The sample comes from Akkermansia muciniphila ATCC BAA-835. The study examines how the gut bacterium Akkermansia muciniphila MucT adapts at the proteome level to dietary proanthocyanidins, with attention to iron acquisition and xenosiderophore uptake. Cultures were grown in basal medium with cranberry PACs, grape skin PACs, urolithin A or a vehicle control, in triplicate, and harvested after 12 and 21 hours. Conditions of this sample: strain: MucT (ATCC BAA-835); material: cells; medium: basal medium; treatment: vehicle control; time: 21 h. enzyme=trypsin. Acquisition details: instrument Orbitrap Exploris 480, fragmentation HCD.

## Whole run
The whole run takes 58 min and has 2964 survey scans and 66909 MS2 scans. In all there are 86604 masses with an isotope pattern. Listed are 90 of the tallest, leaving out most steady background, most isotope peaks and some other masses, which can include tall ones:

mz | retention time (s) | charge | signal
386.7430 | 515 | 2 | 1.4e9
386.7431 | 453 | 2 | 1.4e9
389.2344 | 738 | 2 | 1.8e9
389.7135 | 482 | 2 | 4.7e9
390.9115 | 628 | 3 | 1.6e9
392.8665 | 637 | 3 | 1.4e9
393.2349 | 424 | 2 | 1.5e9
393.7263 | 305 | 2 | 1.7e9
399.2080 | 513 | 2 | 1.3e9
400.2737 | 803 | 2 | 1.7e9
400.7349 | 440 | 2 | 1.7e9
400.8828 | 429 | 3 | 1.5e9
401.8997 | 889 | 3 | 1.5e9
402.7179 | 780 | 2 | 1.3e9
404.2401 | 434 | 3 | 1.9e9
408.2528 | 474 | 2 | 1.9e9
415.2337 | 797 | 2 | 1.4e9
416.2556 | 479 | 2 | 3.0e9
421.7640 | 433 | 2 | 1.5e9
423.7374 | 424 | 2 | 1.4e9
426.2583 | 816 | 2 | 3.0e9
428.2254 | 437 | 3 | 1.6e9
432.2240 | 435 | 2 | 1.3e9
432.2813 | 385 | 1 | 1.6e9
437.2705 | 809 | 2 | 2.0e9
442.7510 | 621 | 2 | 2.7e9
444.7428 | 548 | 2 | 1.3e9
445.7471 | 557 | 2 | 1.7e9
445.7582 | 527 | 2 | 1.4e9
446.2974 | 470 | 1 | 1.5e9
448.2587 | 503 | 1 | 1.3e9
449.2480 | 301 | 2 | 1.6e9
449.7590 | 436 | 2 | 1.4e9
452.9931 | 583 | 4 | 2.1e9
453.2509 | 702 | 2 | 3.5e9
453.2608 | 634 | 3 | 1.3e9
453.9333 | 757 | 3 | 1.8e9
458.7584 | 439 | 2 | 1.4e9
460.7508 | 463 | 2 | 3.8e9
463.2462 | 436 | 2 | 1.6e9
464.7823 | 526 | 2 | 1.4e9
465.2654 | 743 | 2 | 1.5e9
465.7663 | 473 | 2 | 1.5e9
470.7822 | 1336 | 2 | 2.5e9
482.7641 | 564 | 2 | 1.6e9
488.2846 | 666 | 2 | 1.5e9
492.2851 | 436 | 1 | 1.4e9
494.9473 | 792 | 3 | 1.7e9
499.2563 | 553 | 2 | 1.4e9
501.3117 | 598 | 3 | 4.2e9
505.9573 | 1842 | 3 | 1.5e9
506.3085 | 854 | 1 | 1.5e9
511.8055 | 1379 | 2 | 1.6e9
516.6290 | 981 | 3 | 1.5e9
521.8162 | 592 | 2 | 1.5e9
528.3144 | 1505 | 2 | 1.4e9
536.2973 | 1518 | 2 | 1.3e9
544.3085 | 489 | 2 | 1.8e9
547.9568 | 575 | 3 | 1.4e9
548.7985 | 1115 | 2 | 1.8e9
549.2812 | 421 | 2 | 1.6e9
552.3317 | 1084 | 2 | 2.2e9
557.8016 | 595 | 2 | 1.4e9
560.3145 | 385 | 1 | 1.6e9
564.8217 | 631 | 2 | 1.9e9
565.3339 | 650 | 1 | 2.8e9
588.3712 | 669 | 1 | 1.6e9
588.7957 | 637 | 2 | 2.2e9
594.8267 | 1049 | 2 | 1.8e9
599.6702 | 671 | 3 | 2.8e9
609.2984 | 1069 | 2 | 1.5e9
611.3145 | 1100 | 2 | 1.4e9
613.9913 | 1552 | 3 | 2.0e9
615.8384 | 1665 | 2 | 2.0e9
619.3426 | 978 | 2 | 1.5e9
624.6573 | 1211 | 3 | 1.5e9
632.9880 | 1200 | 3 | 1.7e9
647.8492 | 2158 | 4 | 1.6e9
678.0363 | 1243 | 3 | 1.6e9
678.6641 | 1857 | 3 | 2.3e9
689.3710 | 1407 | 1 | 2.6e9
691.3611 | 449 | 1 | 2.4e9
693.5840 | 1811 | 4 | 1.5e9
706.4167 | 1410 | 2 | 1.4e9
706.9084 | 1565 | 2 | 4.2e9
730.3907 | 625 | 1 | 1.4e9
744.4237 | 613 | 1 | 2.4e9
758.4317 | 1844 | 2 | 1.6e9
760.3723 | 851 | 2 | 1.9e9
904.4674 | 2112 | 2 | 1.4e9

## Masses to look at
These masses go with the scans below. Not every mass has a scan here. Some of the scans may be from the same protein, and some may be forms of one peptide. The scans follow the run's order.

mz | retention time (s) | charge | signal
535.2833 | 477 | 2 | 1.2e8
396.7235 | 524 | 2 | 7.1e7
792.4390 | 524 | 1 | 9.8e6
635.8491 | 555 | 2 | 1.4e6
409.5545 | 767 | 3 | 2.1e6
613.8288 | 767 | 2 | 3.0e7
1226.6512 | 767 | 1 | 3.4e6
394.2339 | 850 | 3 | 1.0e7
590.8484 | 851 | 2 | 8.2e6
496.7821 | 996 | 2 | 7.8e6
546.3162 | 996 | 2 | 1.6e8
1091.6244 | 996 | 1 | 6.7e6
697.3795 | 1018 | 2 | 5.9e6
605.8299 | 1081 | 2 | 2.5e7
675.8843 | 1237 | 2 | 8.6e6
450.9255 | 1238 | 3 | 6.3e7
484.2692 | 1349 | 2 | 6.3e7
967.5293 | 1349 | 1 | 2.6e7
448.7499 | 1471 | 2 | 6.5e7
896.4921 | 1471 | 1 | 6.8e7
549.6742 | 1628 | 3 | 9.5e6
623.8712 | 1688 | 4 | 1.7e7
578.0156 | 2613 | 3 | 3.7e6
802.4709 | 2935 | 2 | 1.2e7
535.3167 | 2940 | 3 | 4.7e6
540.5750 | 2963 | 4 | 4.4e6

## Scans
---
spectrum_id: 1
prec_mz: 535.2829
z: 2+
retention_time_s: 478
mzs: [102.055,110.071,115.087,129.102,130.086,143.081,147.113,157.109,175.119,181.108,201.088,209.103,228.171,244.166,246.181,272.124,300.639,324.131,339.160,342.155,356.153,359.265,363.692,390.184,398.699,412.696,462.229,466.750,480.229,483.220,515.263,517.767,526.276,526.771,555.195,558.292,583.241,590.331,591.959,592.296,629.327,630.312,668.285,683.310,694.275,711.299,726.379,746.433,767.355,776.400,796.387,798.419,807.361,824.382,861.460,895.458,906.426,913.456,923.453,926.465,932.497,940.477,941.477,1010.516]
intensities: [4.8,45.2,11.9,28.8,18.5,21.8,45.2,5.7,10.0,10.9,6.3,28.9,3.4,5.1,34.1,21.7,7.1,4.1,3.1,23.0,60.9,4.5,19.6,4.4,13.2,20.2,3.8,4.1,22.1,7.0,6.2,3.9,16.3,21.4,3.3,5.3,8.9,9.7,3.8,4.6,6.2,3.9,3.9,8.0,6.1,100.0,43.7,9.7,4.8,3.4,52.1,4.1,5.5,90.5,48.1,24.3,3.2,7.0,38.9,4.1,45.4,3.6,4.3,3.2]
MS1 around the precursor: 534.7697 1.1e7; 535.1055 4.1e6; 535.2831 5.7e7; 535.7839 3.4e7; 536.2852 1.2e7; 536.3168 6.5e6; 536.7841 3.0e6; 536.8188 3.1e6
Peaks accounted for:
- 110.071: imm(H)
- 129.102: y1-H2O
- 130.086: y1-NH3
- 147.113: y1
- 181.108: int. HA-CO
- 209.103: int. HA
- 228.171: y2-H2O
- 244.166: y4++
- 246.181: y2
- 324.131: int. HAD
- 356.153: b6++
- 359.265: y3
- 412.696: b7++
- 462.229: b8++
- 480.229: b4
- 526.276: prec-H2O++
- 526.771: prec-NH3++
- 583.241: b5
- 590.331: y5
- 694.275: b6-NH3
- 711.299: b6
- 776.400: y7
- 796.387: a7
- 807.361: b7-NH3
- 824.382: b7
- 895.458: a8
- 906.426: b8-NH3
- 913.456: y8
- 923.453: b8
Shortlist: {"RHADCQIVK": "99%"}
Protein: Large ribosomal subunit protein bL36 (rpmJ, B2ULH4)

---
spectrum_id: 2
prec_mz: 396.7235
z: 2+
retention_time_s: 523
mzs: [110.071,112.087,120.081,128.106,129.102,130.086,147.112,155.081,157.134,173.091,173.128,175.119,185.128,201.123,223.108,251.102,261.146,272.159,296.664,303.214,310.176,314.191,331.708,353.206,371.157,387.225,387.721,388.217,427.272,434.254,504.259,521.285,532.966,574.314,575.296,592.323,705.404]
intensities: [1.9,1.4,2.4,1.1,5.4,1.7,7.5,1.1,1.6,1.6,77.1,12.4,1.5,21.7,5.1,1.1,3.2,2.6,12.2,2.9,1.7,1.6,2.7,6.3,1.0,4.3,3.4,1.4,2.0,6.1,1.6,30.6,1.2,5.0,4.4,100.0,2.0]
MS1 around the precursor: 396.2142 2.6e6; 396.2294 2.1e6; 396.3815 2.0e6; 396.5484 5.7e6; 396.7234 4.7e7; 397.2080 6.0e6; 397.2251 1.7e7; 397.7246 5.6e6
Peaks accounted for:
- 112.087: imm(R-NH3)
- 157.134: int. LA-CO
- 173.128: a2
- 175.119: y1
- 185.128: int. LA
- 201.123: b2
- 261.146: y4++
- 272.159: b3
- 296.664: y5++
- 303.214: y2
- 353.206: y6++
- 387.721: prec-H2O++
- 434.254: y3
- 504.259: y4-NH3
- 521.285: y4
- 574.314: y5-H2O
- 575.296: y5-NH3
- 592.323: y5
- 705.404: y6
Shortlist: {"SLASMKR": "99%"}
Protein: Large ribosomal subunit protein bL36 (rpmJ, B2ULH4)

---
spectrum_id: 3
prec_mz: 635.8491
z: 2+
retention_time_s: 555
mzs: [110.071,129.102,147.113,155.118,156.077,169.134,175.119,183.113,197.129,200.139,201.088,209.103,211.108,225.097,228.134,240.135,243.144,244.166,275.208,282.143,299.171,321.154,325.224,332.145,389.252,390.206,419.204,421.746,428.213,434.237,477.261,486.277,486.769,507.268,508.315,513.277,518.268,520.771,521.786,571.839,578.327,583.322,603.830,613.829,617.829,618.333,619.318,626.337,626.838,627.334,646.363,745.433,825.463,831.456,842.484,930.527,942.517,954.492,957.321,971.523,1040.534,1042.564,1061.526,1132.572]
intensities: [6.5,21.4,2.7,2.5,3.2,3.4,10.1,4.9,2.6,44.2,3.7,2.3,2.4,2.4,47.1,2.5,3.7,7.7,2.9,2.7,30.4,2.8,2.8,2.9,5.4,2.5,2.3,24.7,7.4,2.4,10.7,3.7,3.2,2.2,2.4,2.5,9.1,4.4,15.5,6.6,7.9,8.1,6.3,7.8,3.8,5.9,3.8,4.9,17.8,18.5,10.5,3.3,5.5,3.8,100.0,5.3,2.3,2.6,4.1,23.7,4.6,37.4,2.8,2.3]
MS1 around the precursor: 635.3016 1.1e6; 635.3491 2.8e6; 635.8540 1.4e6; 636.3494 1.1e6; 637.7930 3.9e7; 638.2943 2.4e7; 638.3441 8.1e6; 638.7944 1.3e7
Peaks accounted for:
- 169.134: int. PV-CO
- 175.119: y1
- 197.129: int. PV
- 200.139: a2
- 201.088: int. AE
- 211.108: b2-NH3
- 228.134: b2
- 282.143: b3-NH3
- 299.171: b3
- 325.224: int. PVK
- 390.206: y3
- 421.746: y7++
- 428.213: b4
- 477.261: y8-H2O++
- 513.277: y9-NH3++
- 518.268: y4
- 521.786: y9++
- 578.327: y10++
- 626.337: prec-H2O++
- 626.838: prec-NH3++
- 627.334: prec-NH3++ isotope
- 646.363: y5
- 745.433: y6
- 825.463: y7-NH3
- 842.484: y7
- 954.492: y8-NH3
- 971.523: y8
- 1042.564: y9
Shortlist: {"NLAEPVKQTNR picked at isotope +1": "99%"}
Protein: Lipolytic protein G-D-S-L family (Amuc_1546, B2ULI0)

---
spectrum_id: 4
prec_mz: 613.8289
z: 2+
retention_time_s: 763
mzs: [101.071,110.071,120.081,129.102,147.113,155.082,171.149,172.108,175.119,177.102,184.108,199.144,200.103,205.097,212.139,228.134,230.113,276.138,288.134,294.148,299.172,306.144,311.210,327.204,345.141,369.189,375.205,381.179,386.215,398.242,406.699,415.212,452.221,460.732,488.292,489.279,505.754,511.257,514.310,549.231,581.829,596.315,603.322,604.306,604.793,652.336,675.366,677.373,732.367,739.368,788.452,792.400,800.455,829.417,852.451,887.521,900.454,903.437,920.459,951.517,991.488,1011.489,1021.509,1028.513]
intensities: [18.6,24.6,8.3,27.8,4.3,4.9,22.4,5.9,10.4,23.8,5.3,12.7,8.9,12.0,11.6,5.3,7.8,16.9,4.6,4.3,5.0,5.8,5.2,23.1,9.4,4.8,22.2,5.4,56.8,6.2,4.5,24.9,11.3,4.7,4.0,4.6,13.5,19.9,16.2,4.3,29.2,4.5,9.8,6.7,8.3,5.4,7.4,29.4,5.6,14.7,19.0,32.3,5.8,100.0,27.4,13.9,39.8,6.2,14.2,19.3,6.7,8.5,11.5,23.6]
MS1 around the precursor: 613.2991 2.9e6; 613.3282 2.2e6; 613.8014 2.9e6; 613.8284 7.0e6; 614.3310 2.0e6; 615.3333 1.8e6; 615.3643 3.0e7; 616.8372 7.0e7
Peaks accounted for:
- 129.102: y1-H2O
- 147.113: y1
- 212.139: b2-CH4SO
- 276.138: b2
- 294.148: y2
- 311.210: b3-CH4SO
- 375.205: b3
- 381.179: y3
- 452.221: y4
- 488.292: b4
- 581.829: prec-CH4SO++
- 652.336: y6
- 675.366: y7-CH4SO
- 739.368: y7
- 788.452: y8-CH4SO
- 852.451: y8
- 887.521: y9-CH4SO
- 951.517: y9
Shortlist: {"M(ox)KVLSSLASM(ox)K": "90%", "VVQAPENGGLSR": "5%"}
Protein: Large ribosomal subunit protein bL36 (rpmJ, B2ULH4)
Another precursor seems to contribute: GFTQDYKPGGR/2 at m/z 613.30, with y1 175.119, b2 205.097, b3 306.144, y4 386.215, y5 514.310, b5 549.231, y6 677.373, y7 792.400, y8 920.459, y9 1021.509

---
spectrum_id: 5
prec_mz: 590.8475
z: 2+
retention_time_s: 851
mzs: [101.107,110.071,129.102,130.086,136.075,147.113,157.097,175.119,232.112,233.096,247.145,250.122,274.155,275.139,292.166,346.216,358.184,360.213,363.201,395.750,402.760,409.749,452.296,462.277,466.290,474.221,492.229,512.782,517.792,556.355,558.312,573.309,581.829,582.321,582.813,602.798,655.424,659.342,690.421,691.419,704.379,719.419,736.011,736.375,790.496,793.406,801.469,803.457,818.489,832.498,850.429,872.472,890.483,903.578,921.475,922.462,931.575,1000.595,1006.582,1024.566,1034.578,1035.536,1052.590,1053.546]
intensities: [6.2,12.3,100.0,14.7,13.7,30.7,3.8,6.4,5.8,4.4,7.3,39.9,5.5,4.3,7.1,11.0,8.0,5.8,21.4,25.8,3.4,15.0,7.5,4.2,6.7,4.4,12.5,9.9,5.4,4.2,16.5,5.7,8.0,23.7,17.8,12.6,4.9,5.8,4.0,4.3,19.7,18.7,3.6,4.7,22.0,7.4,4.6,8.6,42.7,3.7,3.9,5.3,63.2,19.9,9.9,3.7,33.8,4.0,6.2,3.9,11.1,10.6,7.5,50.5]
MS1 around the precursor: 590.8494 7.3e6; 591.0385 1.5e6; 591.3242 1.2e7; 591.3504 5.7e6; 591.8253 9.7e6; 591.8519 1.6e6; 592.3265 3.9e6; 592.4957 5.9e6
Peaks accounted for:
- 101.107: imm(K)
- 129.102: y1-H2O
- 130.086: y1-NH3
- 136.075: imm(Y)
- 147.113: y1
- 232.112: y2-H2O
- 233.096: y2-NH3
- 250.122: y2
- 360.213: b6++
- 363.201: y3
- 409.749: b7++
- 462.277: y4
- 466.290: b8++
- 517.792: b9++
- 556.355: b5
- 691.419: a6
- 719.419: b6
- 790.496: a7
- 801.469: b7-NH3
- 818.489: b7
- 903.578: a8
- 931.575: b8
- 1006.582: y9-H2O
- 1034.578: b9
Shortlist: {"RKGTLYVICK": "99%"}
Protein: Large ribosomal subunit protein bL36 (rpmJ, B2ULH4)
Another precursor seems to contribute: KYSVLVESEK/2 at m/z 591.32, with b2 292.166, y4 492.229, b6 690.421, y6 704.379, y8 890.483, b9 1035.536, y9 1053.546

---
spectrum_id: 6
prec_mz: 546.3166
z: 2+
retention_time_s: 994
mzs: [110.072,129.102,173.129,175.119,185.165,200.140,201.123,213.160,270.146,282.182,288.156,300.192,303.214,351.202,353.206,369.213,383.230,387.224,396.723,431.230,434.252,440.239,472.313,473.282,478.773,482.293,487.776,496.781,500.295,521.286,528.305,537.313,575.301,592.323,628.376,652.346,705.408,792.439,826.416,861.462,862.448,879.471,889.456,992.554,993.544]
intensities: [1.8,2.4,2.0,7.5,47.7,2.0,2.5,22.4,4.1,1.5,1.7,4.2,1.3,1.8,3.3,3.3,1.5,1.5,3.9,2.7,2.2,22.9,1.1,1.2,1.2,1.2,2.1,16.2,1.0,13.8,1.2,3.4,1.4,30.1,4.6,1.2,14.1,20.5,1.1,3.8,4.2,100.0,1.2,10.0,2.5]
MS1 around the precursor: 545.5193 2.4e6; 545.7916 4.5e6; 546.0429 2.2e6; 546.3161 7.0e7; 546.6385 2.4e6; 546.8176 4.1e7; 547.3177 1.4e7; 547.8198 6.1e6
Relative to scan 2, the neutral mass is about 299.19 Da heavier. Recurring here: scan 2's y1, y2, y3, y4, y5, y6 and y6++.
Peaks accounted for:
- 173.129: int. LS-CO
- 175.119: y1
- 185.165: a2
- 201.123: int. LS
- 213.160: b2
- 270.146: int. LSS-H2O
- 282.182: b3-H2O
- 288.156: int. LSS
- 300.192: b3
- 303.214: y2
- 353.206: y6++
- 369.213: b4-H2O
- 387.224: b4
- 396.723: y7++
- 431.230: y8-H2O++
- 434.252: y3
- 440.239: y8++
- 482.293: b5-H2O
- 487.776: y9-H2O++
- 496.781: y9++
- 521.286: y4
- 537.313: prec-H2O++
- 575.301: y5-NH3
- 592.323: y5
- 705.408: y6
- 792.439: y7
- 861.462: y8-H2O
- 862.448: y8-NH3
- 879.471: y8
- 992.554: y9
Shortlist: {"VLSSLASMKR": "99%"}
Protein: Large ribosomal subunit protein bL36 (rpmJ, B2ULH4)

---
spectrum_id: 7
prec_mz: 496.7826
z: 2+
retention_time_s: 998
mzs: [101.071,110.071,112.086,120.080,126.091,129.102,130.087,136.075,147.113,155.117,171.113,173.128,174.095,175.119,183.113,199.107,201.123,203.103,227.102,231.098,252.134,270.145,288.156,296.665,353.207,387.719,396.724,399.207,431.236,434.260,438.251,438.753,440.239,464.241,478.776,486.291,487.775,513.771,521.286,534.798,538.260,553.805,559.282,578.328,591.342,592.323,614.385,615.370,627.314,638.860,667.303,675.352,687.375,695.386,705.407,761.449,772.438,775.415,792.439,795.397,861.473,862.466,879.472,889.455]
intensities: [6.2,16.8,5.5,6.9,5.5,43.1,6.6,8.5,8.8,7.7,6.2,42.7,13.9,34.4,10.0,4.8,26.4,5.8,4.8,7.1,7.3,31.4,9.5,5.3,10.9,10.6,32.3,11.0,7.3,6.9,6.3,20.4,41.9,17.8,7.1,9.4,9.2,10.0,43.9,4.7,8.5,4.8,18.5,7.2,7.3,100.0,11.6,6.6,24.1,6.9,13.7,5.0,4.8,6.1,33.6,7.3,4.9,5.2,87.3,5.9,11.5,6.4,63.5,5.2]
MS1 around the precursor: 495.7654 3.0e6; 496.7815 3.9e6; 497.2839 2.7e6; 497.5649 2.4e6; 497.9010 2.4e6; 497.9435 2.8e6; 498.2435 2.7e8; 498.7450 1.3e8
Relative to scan 6, this peptide measures about 99.07 Da lighter. The two peak together, so the shorter may have broken off the longer in the ion source. Recurring here: that scan's y4, y5, y6, y6++, y7, y7++, y8 and y8++. Shifted by that mass: scan 6's b3 to 201.123 (b2 here), b4 to 288.156 (b3 here).
Peaks accounted for:
- 112.086: imm(R-NH3)
- 173.128: a2
- 175.119: y1
- 183.113: b2-H2O
- 201.123: b2
- 270.145: b3-H2O
- 288.156: b3
- 296.665: y5++
- 353.207: y6++
- 387.719: y7-H2O++
- 396.724: y7++
- 431.236: y8-H2O++
- 440.239: y8++
- 487.775: prec-H2O++
- 521.286: y4
- 592.323: y5
- 705.407: y6
- 775.415: y7-NH3
- 792.439: y7
- 879.472: y8
Shortlist: {"LSSLASMKR": "99%"}
Protein: Large ribosomal subunit protein bL36 (rpmJ, B2ULH4)

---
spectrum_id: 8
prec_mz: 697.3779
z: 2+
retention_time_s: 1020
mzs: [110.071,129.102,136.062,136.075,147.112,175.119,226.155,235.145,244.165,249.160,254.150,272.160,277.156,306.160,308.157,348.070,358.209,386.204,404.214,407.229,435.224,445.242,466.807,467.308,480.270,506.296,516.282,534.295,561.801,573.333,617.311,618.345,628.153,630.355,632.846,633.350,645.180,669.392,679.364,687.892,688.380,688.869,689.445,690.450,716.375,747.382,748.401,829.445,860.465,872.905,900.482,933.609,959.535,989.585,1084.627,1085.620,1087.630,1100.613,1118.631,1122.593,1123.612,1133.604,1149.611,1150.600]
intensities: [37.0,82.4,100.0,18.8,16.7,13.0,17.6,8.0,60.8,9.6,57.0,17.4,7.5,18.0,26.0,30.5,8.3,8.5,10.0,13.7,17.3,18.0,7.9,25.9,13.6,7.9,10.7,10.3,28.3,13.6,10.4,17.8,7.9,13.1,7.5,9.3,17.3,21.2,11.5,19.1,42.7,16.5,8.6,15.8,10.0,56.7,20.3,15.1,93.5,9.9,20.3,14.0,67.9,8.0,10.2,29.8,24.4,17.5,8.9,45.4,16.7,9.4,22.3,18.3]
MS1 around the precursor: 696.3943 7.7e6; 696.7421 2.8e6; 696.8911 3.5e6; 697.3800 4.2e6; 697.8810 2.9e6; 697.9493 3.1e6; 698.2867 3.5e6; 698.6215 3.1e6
Peaks accounted for:
- 129.102: y1-H2O
- 136.075: imm(Y)
- 147.112: y1
- 226.155: y2-H2O
- 244.165: y2
- 249.160: int. LY-CO
- 254.150: b3-H2O
- 272.160: b3
- 277.156: int. LY
- 358.209: y3
- 407.229: a4
- 435.224: b4
- 445.242: y4
- 480.270: y8++
- 506.296: a5
- 516.282: b5-H2O
- 534.295: b5
- 561.801: y9++
- 573.333: y5
- 618.345: y10++
- 688.380: prec-H2O++
- 688.869: prec-NH3++
- 747.382: y6
- 860.465: y7
- 959.535: y8
- 1122.593: y9
- 1150.600: b10
Shortlist: {"GTLYVIC(pam)KSNPK": "90%"}
Protein: Large ribosomal subunit protein bL36 (rpmJ, B2ULH4)

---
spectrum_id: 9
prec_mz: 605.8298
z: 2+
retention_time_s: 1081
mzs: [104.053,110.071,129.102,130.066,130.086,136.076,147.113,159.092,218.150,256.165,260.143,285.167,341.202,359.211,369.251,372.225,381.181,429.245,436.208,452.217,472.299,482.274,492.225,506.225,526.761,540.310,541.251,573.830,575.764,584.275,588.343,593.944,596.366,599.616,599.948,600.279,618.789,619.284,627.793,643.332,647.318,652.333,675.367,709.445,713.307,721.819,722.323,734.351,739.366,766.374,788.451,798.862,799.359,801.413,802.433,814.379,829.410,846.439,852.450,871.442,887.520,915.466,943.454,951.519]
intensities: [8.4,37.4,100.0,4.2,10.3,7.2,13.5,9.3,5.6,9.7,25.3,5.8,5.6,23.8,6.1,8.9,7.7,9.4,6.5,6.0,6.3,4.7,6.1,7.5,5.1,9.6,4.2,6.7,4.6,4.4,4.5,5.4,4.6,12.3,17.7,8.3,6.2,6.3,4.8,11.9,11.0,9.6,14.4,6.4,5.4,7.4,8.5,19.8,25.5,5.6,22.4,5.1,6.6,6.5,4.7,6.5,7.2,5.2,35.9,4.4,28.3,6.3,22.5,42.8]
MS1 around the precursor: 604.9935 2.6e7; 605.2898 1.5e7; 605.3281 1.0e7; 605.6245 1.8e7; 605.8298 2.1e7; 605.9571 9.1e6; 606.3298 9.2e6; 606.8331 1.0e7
Compared with scan 4, this peptide measures about 16.00 Da lighter. Shared peaks include scan 4's y1, y3, y4, y6, y7, y8 and y9. Moved by the same mass: that scan's b2 to 260.143, b3 to 359.211, b4 to 472.299.
Peaks accounted for:
- 104.053: imm(M)
- 129.102: y1-H2O
- 130.086: y1-NH3
- 147.113: y1
- 260.143: b2
- 341.202: b3-H2O
- 359.211: b3
- 381.181: y3
- 452.217: y4
- 472.299: b4
- 540.310: y10++
- 573.830: prec-CH4SO++
- 652.333: y6
- 675.367: y7-CH4SO
- 739.366: y7
- 788.451: y8-CH4SO
- 852.450: y8
- 887.520: y9-CH4SO
- 951.519: y9
Shortlist: {"MKVLSSLASM(ox)K": "99%"}
Protein: Large ribosomal subunit protein bL36 (rpmJ, B2ULH4)
Another precursor seems to contribute: RQPFGGWNHSSMGPGAK/3 at m/z 605.29, with y2 218.150, b2 285.167, y4 372.225, y5 429.245, b6 643.332, y7 647.318, y8 734.351, b7 829.410, b8 943.454

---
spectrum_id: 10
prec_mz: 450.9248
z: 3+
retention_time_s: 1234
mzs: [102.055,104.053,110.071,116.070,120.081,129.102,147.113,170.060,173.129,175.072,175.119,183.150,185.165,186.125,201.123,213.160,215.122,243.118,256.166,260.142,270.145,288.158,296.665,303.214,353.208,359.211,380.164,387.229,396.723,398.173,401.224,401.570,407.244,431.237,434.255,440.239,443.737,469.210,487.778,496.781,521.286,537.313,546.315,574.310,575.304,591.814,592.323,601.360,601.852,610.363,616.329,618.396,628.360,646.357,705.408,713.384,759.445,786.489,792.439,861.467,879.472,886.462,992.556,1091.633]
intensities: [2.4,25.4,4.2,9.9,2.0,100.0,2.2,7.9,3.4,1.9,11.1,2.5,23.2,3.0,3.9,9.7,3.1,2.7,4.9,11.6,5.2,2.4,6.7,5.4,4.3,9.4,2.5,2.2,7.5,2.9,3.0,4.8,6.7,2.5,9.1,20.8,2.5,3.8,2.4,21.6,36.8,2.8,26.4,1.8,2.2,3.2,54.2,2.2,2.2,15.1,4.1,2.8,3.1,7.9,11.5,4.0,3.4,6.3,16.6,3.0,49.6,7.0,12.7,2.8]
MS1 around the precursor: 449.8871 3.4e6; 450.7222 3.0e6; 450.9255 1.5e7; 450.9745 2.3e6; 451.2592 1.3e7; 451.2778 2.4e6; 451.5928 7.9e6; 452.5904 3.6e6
Relative to scan 6, this peptide measures about 259.13 Da heavier. Shared peaks include that scan's y6, y6++, y7, y7++, y8, y8++, y9 and y9++. Shifted by that mass: scan 6's b4 to 646.357 (b6 here).
Peaks accounted for:
- 104.053: imm(M)
- 173.129: int. LS-CO
- 175.072: int. SS
- 175.119: y1
- 185.165: int. VL-CO
- 201.123: int. LS
- 213.160: int. VL
- 243.118: b2-NH3
- 260.142: b2
- 270.145: int. LSS-H2O
- 288.158: int. LSS
- 296.665: y5++
- 303.214: y2
- 353.208: y6++
- 359.211: b3
- 396.723: y7++
- 407.244: y11+++
- 431.237: y8-H2O++
- 434.255: y3
- 440.239: y8++
- 487.778: y9-H2O++
- 496.781: y9++
- 521.286: y4
- 537.313: y10-H2O++
- 546.315: y10++
- 574.310: y5-H2O
- 592.323: y5
- 601.360: y11-H2O++
- 601.852: y11-NH3++
- 610.363: y11++
- 646.357: b6
- 705.408: y6
- 759.445: b7
- 792.439: y7
- 861.467: y8-H2O
- 879.472: y8
- 992.556: y9
- 1091.633: y10
Shortlist: {"MKVLSSLASMKR": "99%"}
Protein: Large ribosomal subunit protein bL36 (rpmJ, B2ULH4)

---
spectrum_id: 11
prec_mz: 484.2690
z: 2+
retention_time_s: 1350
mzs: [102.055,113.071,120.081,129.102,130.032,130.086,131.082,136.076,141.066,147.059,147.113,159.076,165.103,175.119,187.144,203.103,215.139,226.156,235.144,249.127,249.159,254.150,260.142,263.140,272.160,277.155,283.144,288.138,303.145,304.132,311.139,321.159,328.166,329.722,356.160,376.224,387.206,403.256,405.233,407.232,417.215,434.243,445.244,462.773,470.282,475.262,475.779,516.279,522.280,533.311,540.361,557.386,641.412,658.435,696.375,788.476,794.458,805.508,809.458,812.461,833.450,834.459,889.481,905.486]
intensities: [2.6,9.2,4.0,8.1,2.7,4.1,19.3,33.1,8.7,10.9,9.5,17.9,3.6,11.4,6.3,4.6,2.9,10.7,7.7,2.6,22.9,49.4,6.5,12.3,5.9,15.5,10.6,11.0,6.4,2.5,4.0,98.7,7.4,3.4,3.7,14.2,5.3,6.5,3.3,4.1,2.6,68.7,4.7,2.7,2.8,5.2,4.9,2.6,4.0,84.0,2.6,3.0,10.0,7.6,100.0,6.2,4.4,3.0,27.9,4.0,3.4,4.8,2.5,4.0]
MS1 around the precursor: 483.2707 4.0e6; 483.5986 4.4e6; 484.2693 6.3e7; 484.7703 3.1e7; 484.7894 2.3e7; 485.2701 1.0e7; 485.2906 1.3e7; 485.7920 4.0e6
Against scan 8, the neutral mass is about 426.22 Da lighter. Shared peaks include scan 8's b3 and y1. Shifted by that mass, divided by the ion's charge: that scan's y6 to 321.159 (y2 here), y7 to 434.243 (y3 here), y8 to 533.311 (y4 here), y9 to 696.375 (y5 here), y10++ to 405.233 (y6++ here).
Peaks accounted for:
- 129.102: y1-H2O
- 130.086: y1-NH3
- 131.082: a2
- 136.076: imm(Y)
- 141.066: b2-H2O
- 147.113: y1
- 159.076: b2
- 187.144: int. TL-CO
- 215.139: int. TL
- 235.144: int. YV-CO
- 249.159: int. LY-CO
- 254.150: b3-H2O
- 260.142: int. IC(pam)-CO
- 263.140: int. YV
- 272.160: b3
- 277.155: int. LY
- 288.138: int. IC(pam)
- 304.132: y2-NH3
- 321.159: y2
- 376.224: int. LYV
- 387.206: int. VIC(pam)
- 405.233: y6++
- 417.215: b4-H2O
- 434.243: y3
- 475.262: prec-H2O++
- 516.279: b5-H2O
- 533.311: y4
- 696.375: y5
- 809.458: y6
Shortlist: {"GTLYVIC(pam)K": "90%"}
Protein: Large ribosomal subunit protein bL36 (rpmJ, B2ULH4)

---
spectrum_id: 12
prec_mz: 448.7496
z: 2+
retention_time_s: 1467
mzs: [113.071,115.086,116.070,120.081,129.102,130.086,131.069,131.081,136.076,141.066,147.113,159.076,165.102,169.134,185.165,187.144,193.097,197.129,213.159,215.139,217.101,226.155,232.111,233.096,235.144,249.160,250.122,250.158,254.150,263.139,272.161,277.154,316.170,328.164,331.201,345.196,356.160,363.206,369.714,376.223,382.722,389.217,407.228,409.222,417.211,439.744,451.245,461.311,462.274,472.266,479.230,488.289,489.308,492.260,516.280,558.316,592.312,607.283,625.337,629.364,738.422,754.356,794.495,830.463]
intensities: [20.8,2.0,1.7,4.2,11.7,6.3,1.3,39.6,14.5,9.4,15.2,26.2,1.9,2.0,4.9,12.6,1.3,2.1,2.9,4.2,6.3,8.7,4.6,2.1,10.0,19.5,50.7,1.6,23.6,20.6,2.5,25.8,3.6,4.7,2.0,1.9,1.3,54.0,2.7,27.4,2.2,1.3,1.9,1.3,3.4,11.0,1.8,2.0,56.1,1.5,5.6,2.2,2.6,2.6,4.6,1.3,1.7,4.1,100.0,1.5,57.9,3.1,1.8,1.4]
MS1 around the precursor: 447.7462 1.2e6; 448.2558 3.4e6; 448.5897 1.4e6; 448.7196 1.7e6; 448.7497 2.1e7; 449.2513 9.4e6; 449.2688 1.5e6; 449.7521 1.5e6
Against scan 11, the neutral mass is about 71.04 Da lighter. Recurring here: scan 11's b2, b3 and y1. Shifted by that mass: scan 11's y2 to 250.122, y3 to 363.206, y4 to 462.274, y5 to 625.337, y6 to 738.422.
Peaks accounted for:
- 129.102: y1-H2O
- 130.086: y1-NH3
- 131.081: a2
- 136.076: imm(Y)
- 141.066: b2-H2O
- 147.113: y1
- 159.076: b2
- 185.165: int. VI-CO
- 187.144: int. TL-CO
- 197.129: int. TL-H2O
- 213.159: int. VI
- 215.139: int. TL
- 217.101: int. IC
- 232.111: y2-H2O
- 233.096: y2-NH3
- 235.144: int. YV-CO
- 249.160: int. LY-CO
- 250.122: y2
- 254.150: b3-H2O
- 263.139: int. YV
- 272.161: b3
- 277.154: int. LY
- 316.170: int. VIC
- 345.196: y3-H2O
- 363.206: y3
- 369.714: y6++
- 376.223: int. LYV
- 417.211: b4-H2O
- 439.744: prec-H2O++
- 462.274: y4
- 479.230: int. YVIC
- 489.308: int. LYVI
- 516.280: b5-H2O
- 625.337: y5
- 629.364: b6-H2O
- 738.422: y6
Shortlist: {"GTLYVICK": "99%"}
Protein: Large ribosomal subunit protein bL36 (rpmJ, B2ULH4)

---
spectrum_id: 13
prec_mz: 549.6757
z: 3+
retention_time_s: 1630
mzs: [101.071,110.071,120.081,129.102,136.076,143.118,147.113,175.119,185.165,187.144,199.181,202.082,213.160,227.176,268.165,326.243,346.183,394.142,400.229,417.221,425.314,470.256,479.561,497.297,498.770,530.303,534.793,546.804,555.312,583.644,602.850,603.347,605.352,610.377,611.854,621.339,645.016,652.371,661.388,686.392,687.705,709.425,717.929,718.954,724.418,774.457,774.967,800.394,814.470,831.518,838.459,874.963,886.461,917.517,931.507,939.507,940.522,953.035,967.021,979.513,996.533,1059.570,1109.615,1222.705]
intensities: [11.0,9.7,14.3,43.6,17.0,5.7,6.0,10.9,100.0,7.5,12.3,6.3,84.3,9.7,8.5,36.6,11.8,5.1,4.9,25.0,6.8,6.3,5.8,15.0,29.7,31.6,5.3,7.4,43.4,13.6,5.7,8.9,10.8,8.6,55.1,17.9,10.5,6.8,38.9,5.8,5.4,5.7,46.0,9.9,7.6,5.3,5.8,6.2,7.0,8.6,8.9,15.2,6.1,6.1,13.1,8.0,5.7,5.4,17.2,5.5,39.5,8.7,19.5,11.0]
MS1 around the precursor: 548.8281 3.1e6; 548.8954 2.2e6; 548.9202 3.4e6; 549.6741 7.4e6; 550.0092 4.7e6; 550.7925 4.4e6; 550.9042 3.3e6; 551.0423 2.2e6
Peaks accounted for:
- 110.071: imm(H)
- 129.102: y1-H2O
- 147.113: y1
- 185.165: a2
- 199.181: int. II-CO
- 213.160: b2
- 227.176: int. II
- 326.243: b3
- 425.314: b4
- 470.256: y8++
- 497.297: y4
- 498.770: y9++
- 546.804: y10-NH3++
- 555.312: y10++
- 602.850: y11-H2O++
- 610.377: y5
- 611.854: y11++
- 661.388: y12++
- 717.929: y13++
- 724.418: y6
- 838.459: y7
- 939.507: y8
- 979.513: y9-NH3
- 996.533: y9
- 1109.615: y10
- 1222.705: y11
Shortlist: {"VIIVLLGTNNLGHRK": "99%"}
Protein: Lipolytic protein G-D-S-L family (Amuc_1546, B2ULI0)

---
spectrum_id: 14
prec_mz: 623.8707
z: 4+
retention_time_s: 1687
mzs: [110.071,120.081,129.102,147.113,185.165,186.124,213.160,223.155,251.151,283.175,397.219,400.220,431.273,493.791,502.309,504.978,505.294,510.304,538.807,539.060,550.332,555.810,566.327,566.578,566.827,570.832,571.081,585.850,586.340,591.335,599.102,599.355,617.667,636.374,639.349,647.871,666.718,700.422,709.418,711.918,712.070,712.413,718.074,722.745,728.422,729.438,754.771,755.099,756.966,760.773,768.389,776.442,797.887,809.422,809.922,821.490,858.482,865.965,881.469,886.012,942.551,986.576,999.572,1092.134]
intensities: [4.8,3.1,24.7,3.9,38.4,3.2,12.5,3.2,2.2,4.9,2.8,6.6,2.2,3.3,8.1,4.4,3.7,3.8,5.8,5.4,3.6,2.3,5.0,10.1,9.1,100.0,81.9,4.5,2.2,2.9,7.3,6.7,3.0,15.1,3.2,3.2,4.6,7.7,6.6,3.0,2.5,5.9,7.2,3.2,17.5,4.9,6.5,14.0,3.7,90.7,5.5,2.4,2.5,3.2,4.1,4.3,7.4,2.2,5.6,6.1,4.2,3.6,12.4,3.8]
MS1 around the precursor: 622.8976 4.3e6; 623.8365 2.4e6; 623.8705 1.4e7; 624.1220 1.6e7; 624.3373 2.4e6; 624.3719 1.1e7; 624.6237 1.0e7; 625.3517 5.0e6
Peaks accounted for: nothing assigned
Shortlist: no peptide assigned

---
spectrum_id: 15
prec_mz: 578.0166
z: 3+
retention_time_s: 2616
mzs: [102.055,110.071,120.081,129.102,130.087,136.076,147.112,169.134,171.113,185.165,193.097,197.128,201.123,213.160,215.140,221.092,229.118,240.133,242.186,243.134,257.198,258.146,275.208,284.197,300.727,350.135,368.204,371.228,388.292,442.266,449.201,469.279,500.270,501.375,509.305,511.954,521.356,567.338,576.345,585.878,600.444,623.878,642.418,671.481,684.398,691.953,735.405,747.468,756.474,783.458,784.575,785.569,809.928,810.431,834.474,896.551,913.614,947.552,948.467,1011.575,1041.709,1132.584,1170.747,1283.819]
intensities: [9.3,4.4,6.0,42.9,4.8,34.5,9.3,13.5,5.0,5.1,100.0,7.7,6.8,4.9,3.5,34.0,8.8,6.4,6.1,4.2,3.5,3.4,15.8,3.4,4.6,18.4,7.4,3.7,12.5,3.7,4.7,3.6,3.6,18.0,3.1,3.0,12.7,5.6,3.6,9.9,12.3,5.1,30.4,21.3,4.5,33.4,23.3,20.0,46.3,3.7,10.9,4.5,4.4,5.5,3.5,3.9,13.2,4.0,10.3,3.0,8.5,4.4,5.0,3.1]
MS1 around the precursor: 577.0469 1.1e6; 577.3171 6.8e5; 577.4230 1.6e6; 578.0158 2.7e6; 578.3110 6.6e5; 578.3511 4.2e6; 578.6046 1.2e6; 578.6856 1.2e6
Peaks accounted for:
- 102.055: imm(E)
- 129.102: y1-H2O
- 130.087: y1-NH3
- 136.076: imm(Y)
- 147.112: y1
- 171.113: int. AV
- 185.165: int. VL-CO
- 193.097: a2
- 201.123: int. EV-CO
- 213.160: int. VL
- 215.140: int. LE-CO
- 221.092: b2
- 229.118: int. EV
- 240.133: int. EK-H2O
- 242.186: int. LK
- 243.134: int. LE
- 257.198: y2-H2O
- 258.146: int. EK
- 275.208: y2
- 284.197: int. LAV
- 300.727: y5++
- 350.135: b3
- 371.228: int. LEK
- 388.292: y3
- 442.266: int. KELA
- 449.201: b4
- 500.270: int. LEKE
- 501.375: y4
- 521.356: y9++
- 585.878: y10++
- 600.444: y5
- 642.418: y11++
- 671.481: y6
- 691.953: y12++
- 747.468: y13-H2O++
- 756.474: y13++
- 913.614: y8
- 948.467: b8
- 1041.709: y9
- 1132.584: b10
- 1170.747: y10
- 1283.819: y11
Shortlist: {"GYEVLEKELAVLLKK": "99%"}
Protein: Lipolytic protein G-D-S-L family (Amuc_1546, B2ULI0)

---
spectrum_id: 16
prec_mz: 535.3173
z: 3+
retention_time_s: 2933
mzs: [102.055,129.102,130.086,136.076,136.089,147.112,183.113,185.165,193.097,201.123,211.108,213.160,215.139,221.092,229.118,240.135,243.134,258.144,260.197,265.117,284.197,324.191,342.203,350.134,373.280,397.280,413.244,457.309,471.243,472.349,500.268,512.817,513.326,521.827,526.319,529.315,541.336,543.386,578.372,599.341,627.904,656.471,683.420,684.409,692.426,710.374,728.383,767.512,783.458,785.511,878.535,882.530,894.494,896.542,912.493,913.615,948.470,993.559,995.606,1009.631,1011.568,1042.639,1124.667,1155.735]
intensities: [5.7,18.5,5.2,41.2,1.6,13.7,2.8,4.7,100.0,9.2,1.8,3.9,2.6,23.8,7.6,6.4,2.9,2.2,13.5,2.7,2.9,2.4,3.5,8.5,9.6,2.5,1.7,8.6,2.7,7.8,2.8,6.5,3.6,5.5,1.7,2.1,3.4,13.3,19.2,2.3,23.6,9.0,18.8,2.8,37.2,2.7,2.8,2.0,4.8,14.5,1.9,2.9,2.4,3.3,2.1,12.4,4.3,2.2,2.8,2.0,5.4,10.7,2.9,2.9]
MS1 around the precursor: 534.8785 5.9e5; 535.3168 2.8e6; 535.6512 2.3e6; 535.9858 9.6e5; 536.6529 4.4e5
Relative to scan 15, this peptide measures about 128.10 Da lighter. Shared peaks include scan 15's b2, b3, b8 and y1. Shifted by that mass: that scan's y3 to 260.197 (y2 here), y4 to 373.280 (y3 here), y5 to 472.349 (y4 here), y6 to 543.386 (y5 here), y8 to 785.511 (y7 here).
Peaks accounted for:
- 102.055: imm(E)
- 129.102: y1-H2O
- 130.086: y1-NH3
- 136.076: imm(Y)
- 147.112: y1
- 185.165: int. VL-CO
- 193.097: a2
- 201.123: int. EV-CO
- 211.108: int. EV-H2O
- 213.160: int. VL
- 215.139: int. LE-CO
- 221.092: b2
- 229.118: int. EV
- 240.135: int. EK-H2O
- 243.134: int. LE
- 258.144: int. EK
- 260.197: y2
- 284.197: int. LAV
- 324.191: int. EVL-H2O
- 342.203: int. EVL
- 350.134: b3
- 373.280: y3
- 397.280: int. LAVL
- 457.309: y8++
- 471.243: int. EVLE
- 472.349: y4
- 500.268: int. LEKE
- 512.817: y9-H2O++
- 521.827: y9++
- 529.315: prec-H2O+++
- 543.386: y5
- 578.372: y10++
- 627.904: y11++
- 656.471: y6
- 683.420: y12-H2O++
- 692.426: y12++
- 785.511: y7
- 913.615: y8
- 948.470: b8
- 1042.639: y9
- 1155.735: y10
Shortlist: {"GYEVLEKELAVLLK": "99%"}
Protein: Lipolytic protein G-D-S-L family (Amuc_1546, B2ULI0)

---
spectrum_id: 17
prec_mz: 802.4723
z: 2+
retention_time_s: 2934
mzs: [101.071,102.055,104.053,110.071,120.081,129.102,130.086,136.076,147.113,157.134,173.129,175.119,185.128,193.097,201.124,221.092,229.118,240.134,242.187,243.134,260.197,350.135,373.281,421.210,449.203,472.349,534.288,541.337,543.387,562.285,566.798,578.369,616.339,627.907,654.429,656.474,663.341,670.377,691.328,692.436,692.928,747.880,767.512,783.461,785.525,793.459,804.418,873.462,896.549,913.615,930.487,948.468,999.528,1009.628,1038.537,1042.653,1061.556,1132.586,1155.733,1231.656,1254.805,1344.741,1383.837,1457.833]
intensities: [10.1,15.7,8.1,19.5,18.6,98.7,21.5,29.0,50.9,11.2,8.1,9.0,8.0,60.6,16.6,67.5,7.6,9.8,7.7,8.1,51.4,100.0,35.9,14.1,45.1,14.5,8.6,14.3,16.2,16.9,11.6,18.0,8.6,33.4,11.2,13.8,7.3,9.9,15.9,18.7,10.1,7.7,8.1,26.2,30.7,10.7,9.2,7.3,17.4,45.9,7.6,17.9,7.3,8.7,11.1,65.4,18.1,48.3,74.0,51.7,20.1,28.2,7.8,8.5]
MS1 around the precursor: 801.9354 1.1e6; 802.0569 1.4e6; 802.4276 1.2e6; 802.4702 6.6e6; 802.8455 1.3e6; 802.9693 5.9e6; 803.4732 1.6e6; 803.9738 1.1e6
The same neutral mass as scan 16, at another charge and at about the same time. The peaks in common include that scan's y5, y6, y8, y9, y10, y10++, y11++ and y12++.
Peaks accounted for:
- 102.055: imm(E)
- 129.102: y1-H2O
- 130.086: y1-NH3
- 136.076: imm(Y)
- 147.113: y1
- 157.134: int. LA-CO
- 185.128: int. LA
- 193.097: a2
- 201.124: int. EV-CO
- 221.092: b2
- 229.118: int. EV
- 242.187: y2-H2O
- 243.134: int. LE
- 260.197: y2
- 350.135: b3
- 373.281: y3
- 421.210: a4
- 449.203: b4
- 472.349: y4
- 534.288: a5
- 543.387: y5
- 562.285: b5
- 566.798: b10++
- 578.369: y10++
- 616.339: b11++
- 627.907: y11++
- 656.474: y6
- 691.328: b6
- 692.436: y12++
- 767.512: y7-H2O
- 793.459: prec-H2O++
- 913.615: y8
- 948.468: b8
- 1042.653: y9
- 1061.556: b9
- 1132.586: b10
- 1155.733: y10
- 1231.656: b11
- 1254.805: y11
- 1344.741: b12
- 1383.837: y12
- 1457.833: b13
Shortlist: {"GYEVLEKELAVLLK": "99%"}
Protein: Lipolytic protein G-D-S-L family (Amuc_1546, B2ULI0)

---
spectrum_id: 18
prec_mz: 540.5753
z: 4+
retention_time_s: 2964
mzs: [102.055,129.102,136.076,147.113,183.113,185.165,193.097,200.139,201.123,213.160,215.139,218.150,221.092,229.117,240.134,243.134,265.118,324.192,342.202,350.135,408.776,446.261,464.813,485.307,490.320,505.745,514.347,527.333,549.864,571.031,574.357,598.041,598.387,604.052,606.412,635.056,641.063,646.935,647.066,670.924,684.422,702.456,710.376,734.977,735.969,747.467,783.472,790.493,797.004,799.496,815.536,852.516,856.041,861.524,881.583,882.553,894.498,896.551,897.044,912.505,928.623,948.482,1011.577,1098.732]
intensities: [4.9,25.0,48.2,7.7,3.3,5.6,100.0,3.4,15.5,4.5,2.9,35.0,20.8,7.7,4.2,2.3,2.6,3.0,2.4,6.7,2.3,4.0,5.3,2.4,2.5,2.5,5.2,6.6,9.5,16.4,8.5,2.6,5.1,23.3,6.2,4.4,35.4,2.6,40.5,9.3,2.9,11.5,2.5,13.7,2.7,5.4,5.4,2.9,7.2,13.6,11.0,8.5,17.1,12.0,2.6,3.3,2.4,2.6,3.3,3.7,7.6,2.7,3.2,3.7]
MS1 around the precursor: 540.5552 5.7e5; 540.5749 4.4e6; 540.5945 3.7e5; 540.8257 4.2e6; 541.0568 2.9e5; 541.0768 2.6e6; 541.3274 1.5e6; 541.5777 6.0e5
Peaks accounted for:
- 102.055: imm(E)
- 129.102: y1-H2O
- 136.076: imm(Y)
- 147.113: y1
- 185.165: int. VL-CO
- 193.097: a2
- 200.139: y2-H2O
- 201.123: y2-NH3
- 213.160: int. VL
- 215.139: int. LE-CO
- 218.150: y2
- 221.092: b2
- 229.117: int. EV
- 243.134: int. LE
- 324.192: int. EVL-H2O
- 342.202: int. EVL
- 350.135: b3
- 446.261: y4
- 464.813: y8++
- 485.307: int. KKID
- 490.320: y13+++
- 514.347: y9++
- 549.864: y10++
- 571.031: y15+++
- 574.357: y5
- 604.052: y16+++
- 606.412: y11++
- 647.066: y17+++
- 670.924: y12++
- 702.456: y6
- 734.977: y13++
- 790.493: y14-H2O++
- 799.496: y14++
- 815.536: y7
- 856.041: y15++
- 928.623: y8
- 1098.732: y10
Shortlist: {"GYEVLEKELAVLLKKIDAK": "50%", "GYEVLEKELAVLLKKLDAK": "50%"}
Protein: Lipolytic protein G-D-S-L family (Amuc_1546, B2ULI0)

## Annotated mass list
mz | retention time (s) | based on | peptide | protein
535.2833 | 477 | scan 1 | RHADCQIVK | rpmJ
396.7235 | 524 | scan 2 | SLASMKR | rpmJ
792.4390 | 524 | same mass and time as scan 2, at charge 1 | SLASMKR | rpmJ
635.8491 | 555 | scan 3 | NLAEPVKQTNR picked at isotope +1 | Lipolytic protein G-D-S-L family (B2ULI0)
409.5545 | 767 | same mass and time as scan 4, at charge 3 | M(ox)KVLSSLASM(ox)K | rpmJ
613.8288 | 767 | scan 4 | M(ox)KVLSSLASM(ox)K | rpmJ
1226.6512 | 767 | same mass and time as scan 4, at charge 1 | M(ox)KVLSSLASM(ox)K | rpmJ
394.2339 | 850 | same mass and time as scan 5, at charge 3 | RKGTLYVICK | rpmJ
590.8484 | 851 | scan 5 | RKGTLYVICK | rpmJ
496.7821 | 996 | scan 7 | LSSLASMKR | rpmJ
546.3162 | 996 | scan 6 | VLSSLASMKR | rpmJ
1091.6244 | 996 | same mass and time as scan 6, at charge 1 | VLSSLASMKR | rpmJ
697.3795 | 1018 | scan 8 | GTLYVIC(pam)KSNPK | rpmJ
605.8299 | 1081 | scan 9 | MKVLSSLASM(ox)K | rpmJ
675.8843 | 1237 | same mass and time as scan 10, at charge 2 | MKVLSSLASMKR | rpmJ
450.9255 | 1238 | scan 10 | MKVLSSLASMKR | rpmJ
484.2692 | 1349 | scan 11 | GTLYVIC(pam)K | rpmJ
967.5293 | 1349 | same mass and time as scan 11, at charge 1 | GTLYVIC(pam)K | rpmJ
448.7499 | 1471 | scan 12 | GTLYVICK | rpmJ
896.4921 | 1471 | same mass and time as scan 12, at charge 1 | GTLYVICK | rpmJ
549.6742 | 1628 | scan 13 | VIIVLLGTNNLGHRK | Lipolytic protein G-D-S-L family (B2ULI0)
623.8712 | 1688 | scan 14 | unassigned | -
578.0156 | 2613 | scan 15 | GYEVLEKELAVLLKK | Lipolytic protein G-D-S-L family (B2ULI0)
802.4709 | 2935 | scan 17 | GYEVLEKELAVLLK | Lipolytic protein G-D-S-L family (B2ULI0)
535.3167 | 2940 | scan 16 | GYEVLEKELAVLLK | Lipolytic protein G-D-S-L family (B2ULI0)
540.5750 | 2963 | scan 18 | GYEVLEKELAVLLKKIDAK (I or L uncertain) | Lipolytic protein G-D-S-L family (B2ULI0)

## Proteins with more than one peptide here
- Scans 1, 2, 4, 5, 6, 7, 8, 9, 10, 11 and 12: 9 peptides of Large ribosomal subunit protein bL36 (rpmJ, B2ULH4). These scans cover residues 91-125 of its 144 residues.
- Scans 3, 13, 15, 16, 17 and 18: 5 peptides of Lipolytic protein G-D-S-L family (Amuc_1546, B2ULI0). These scans cover residues 128-142, 180-190 and 233-251 of its 262 residues.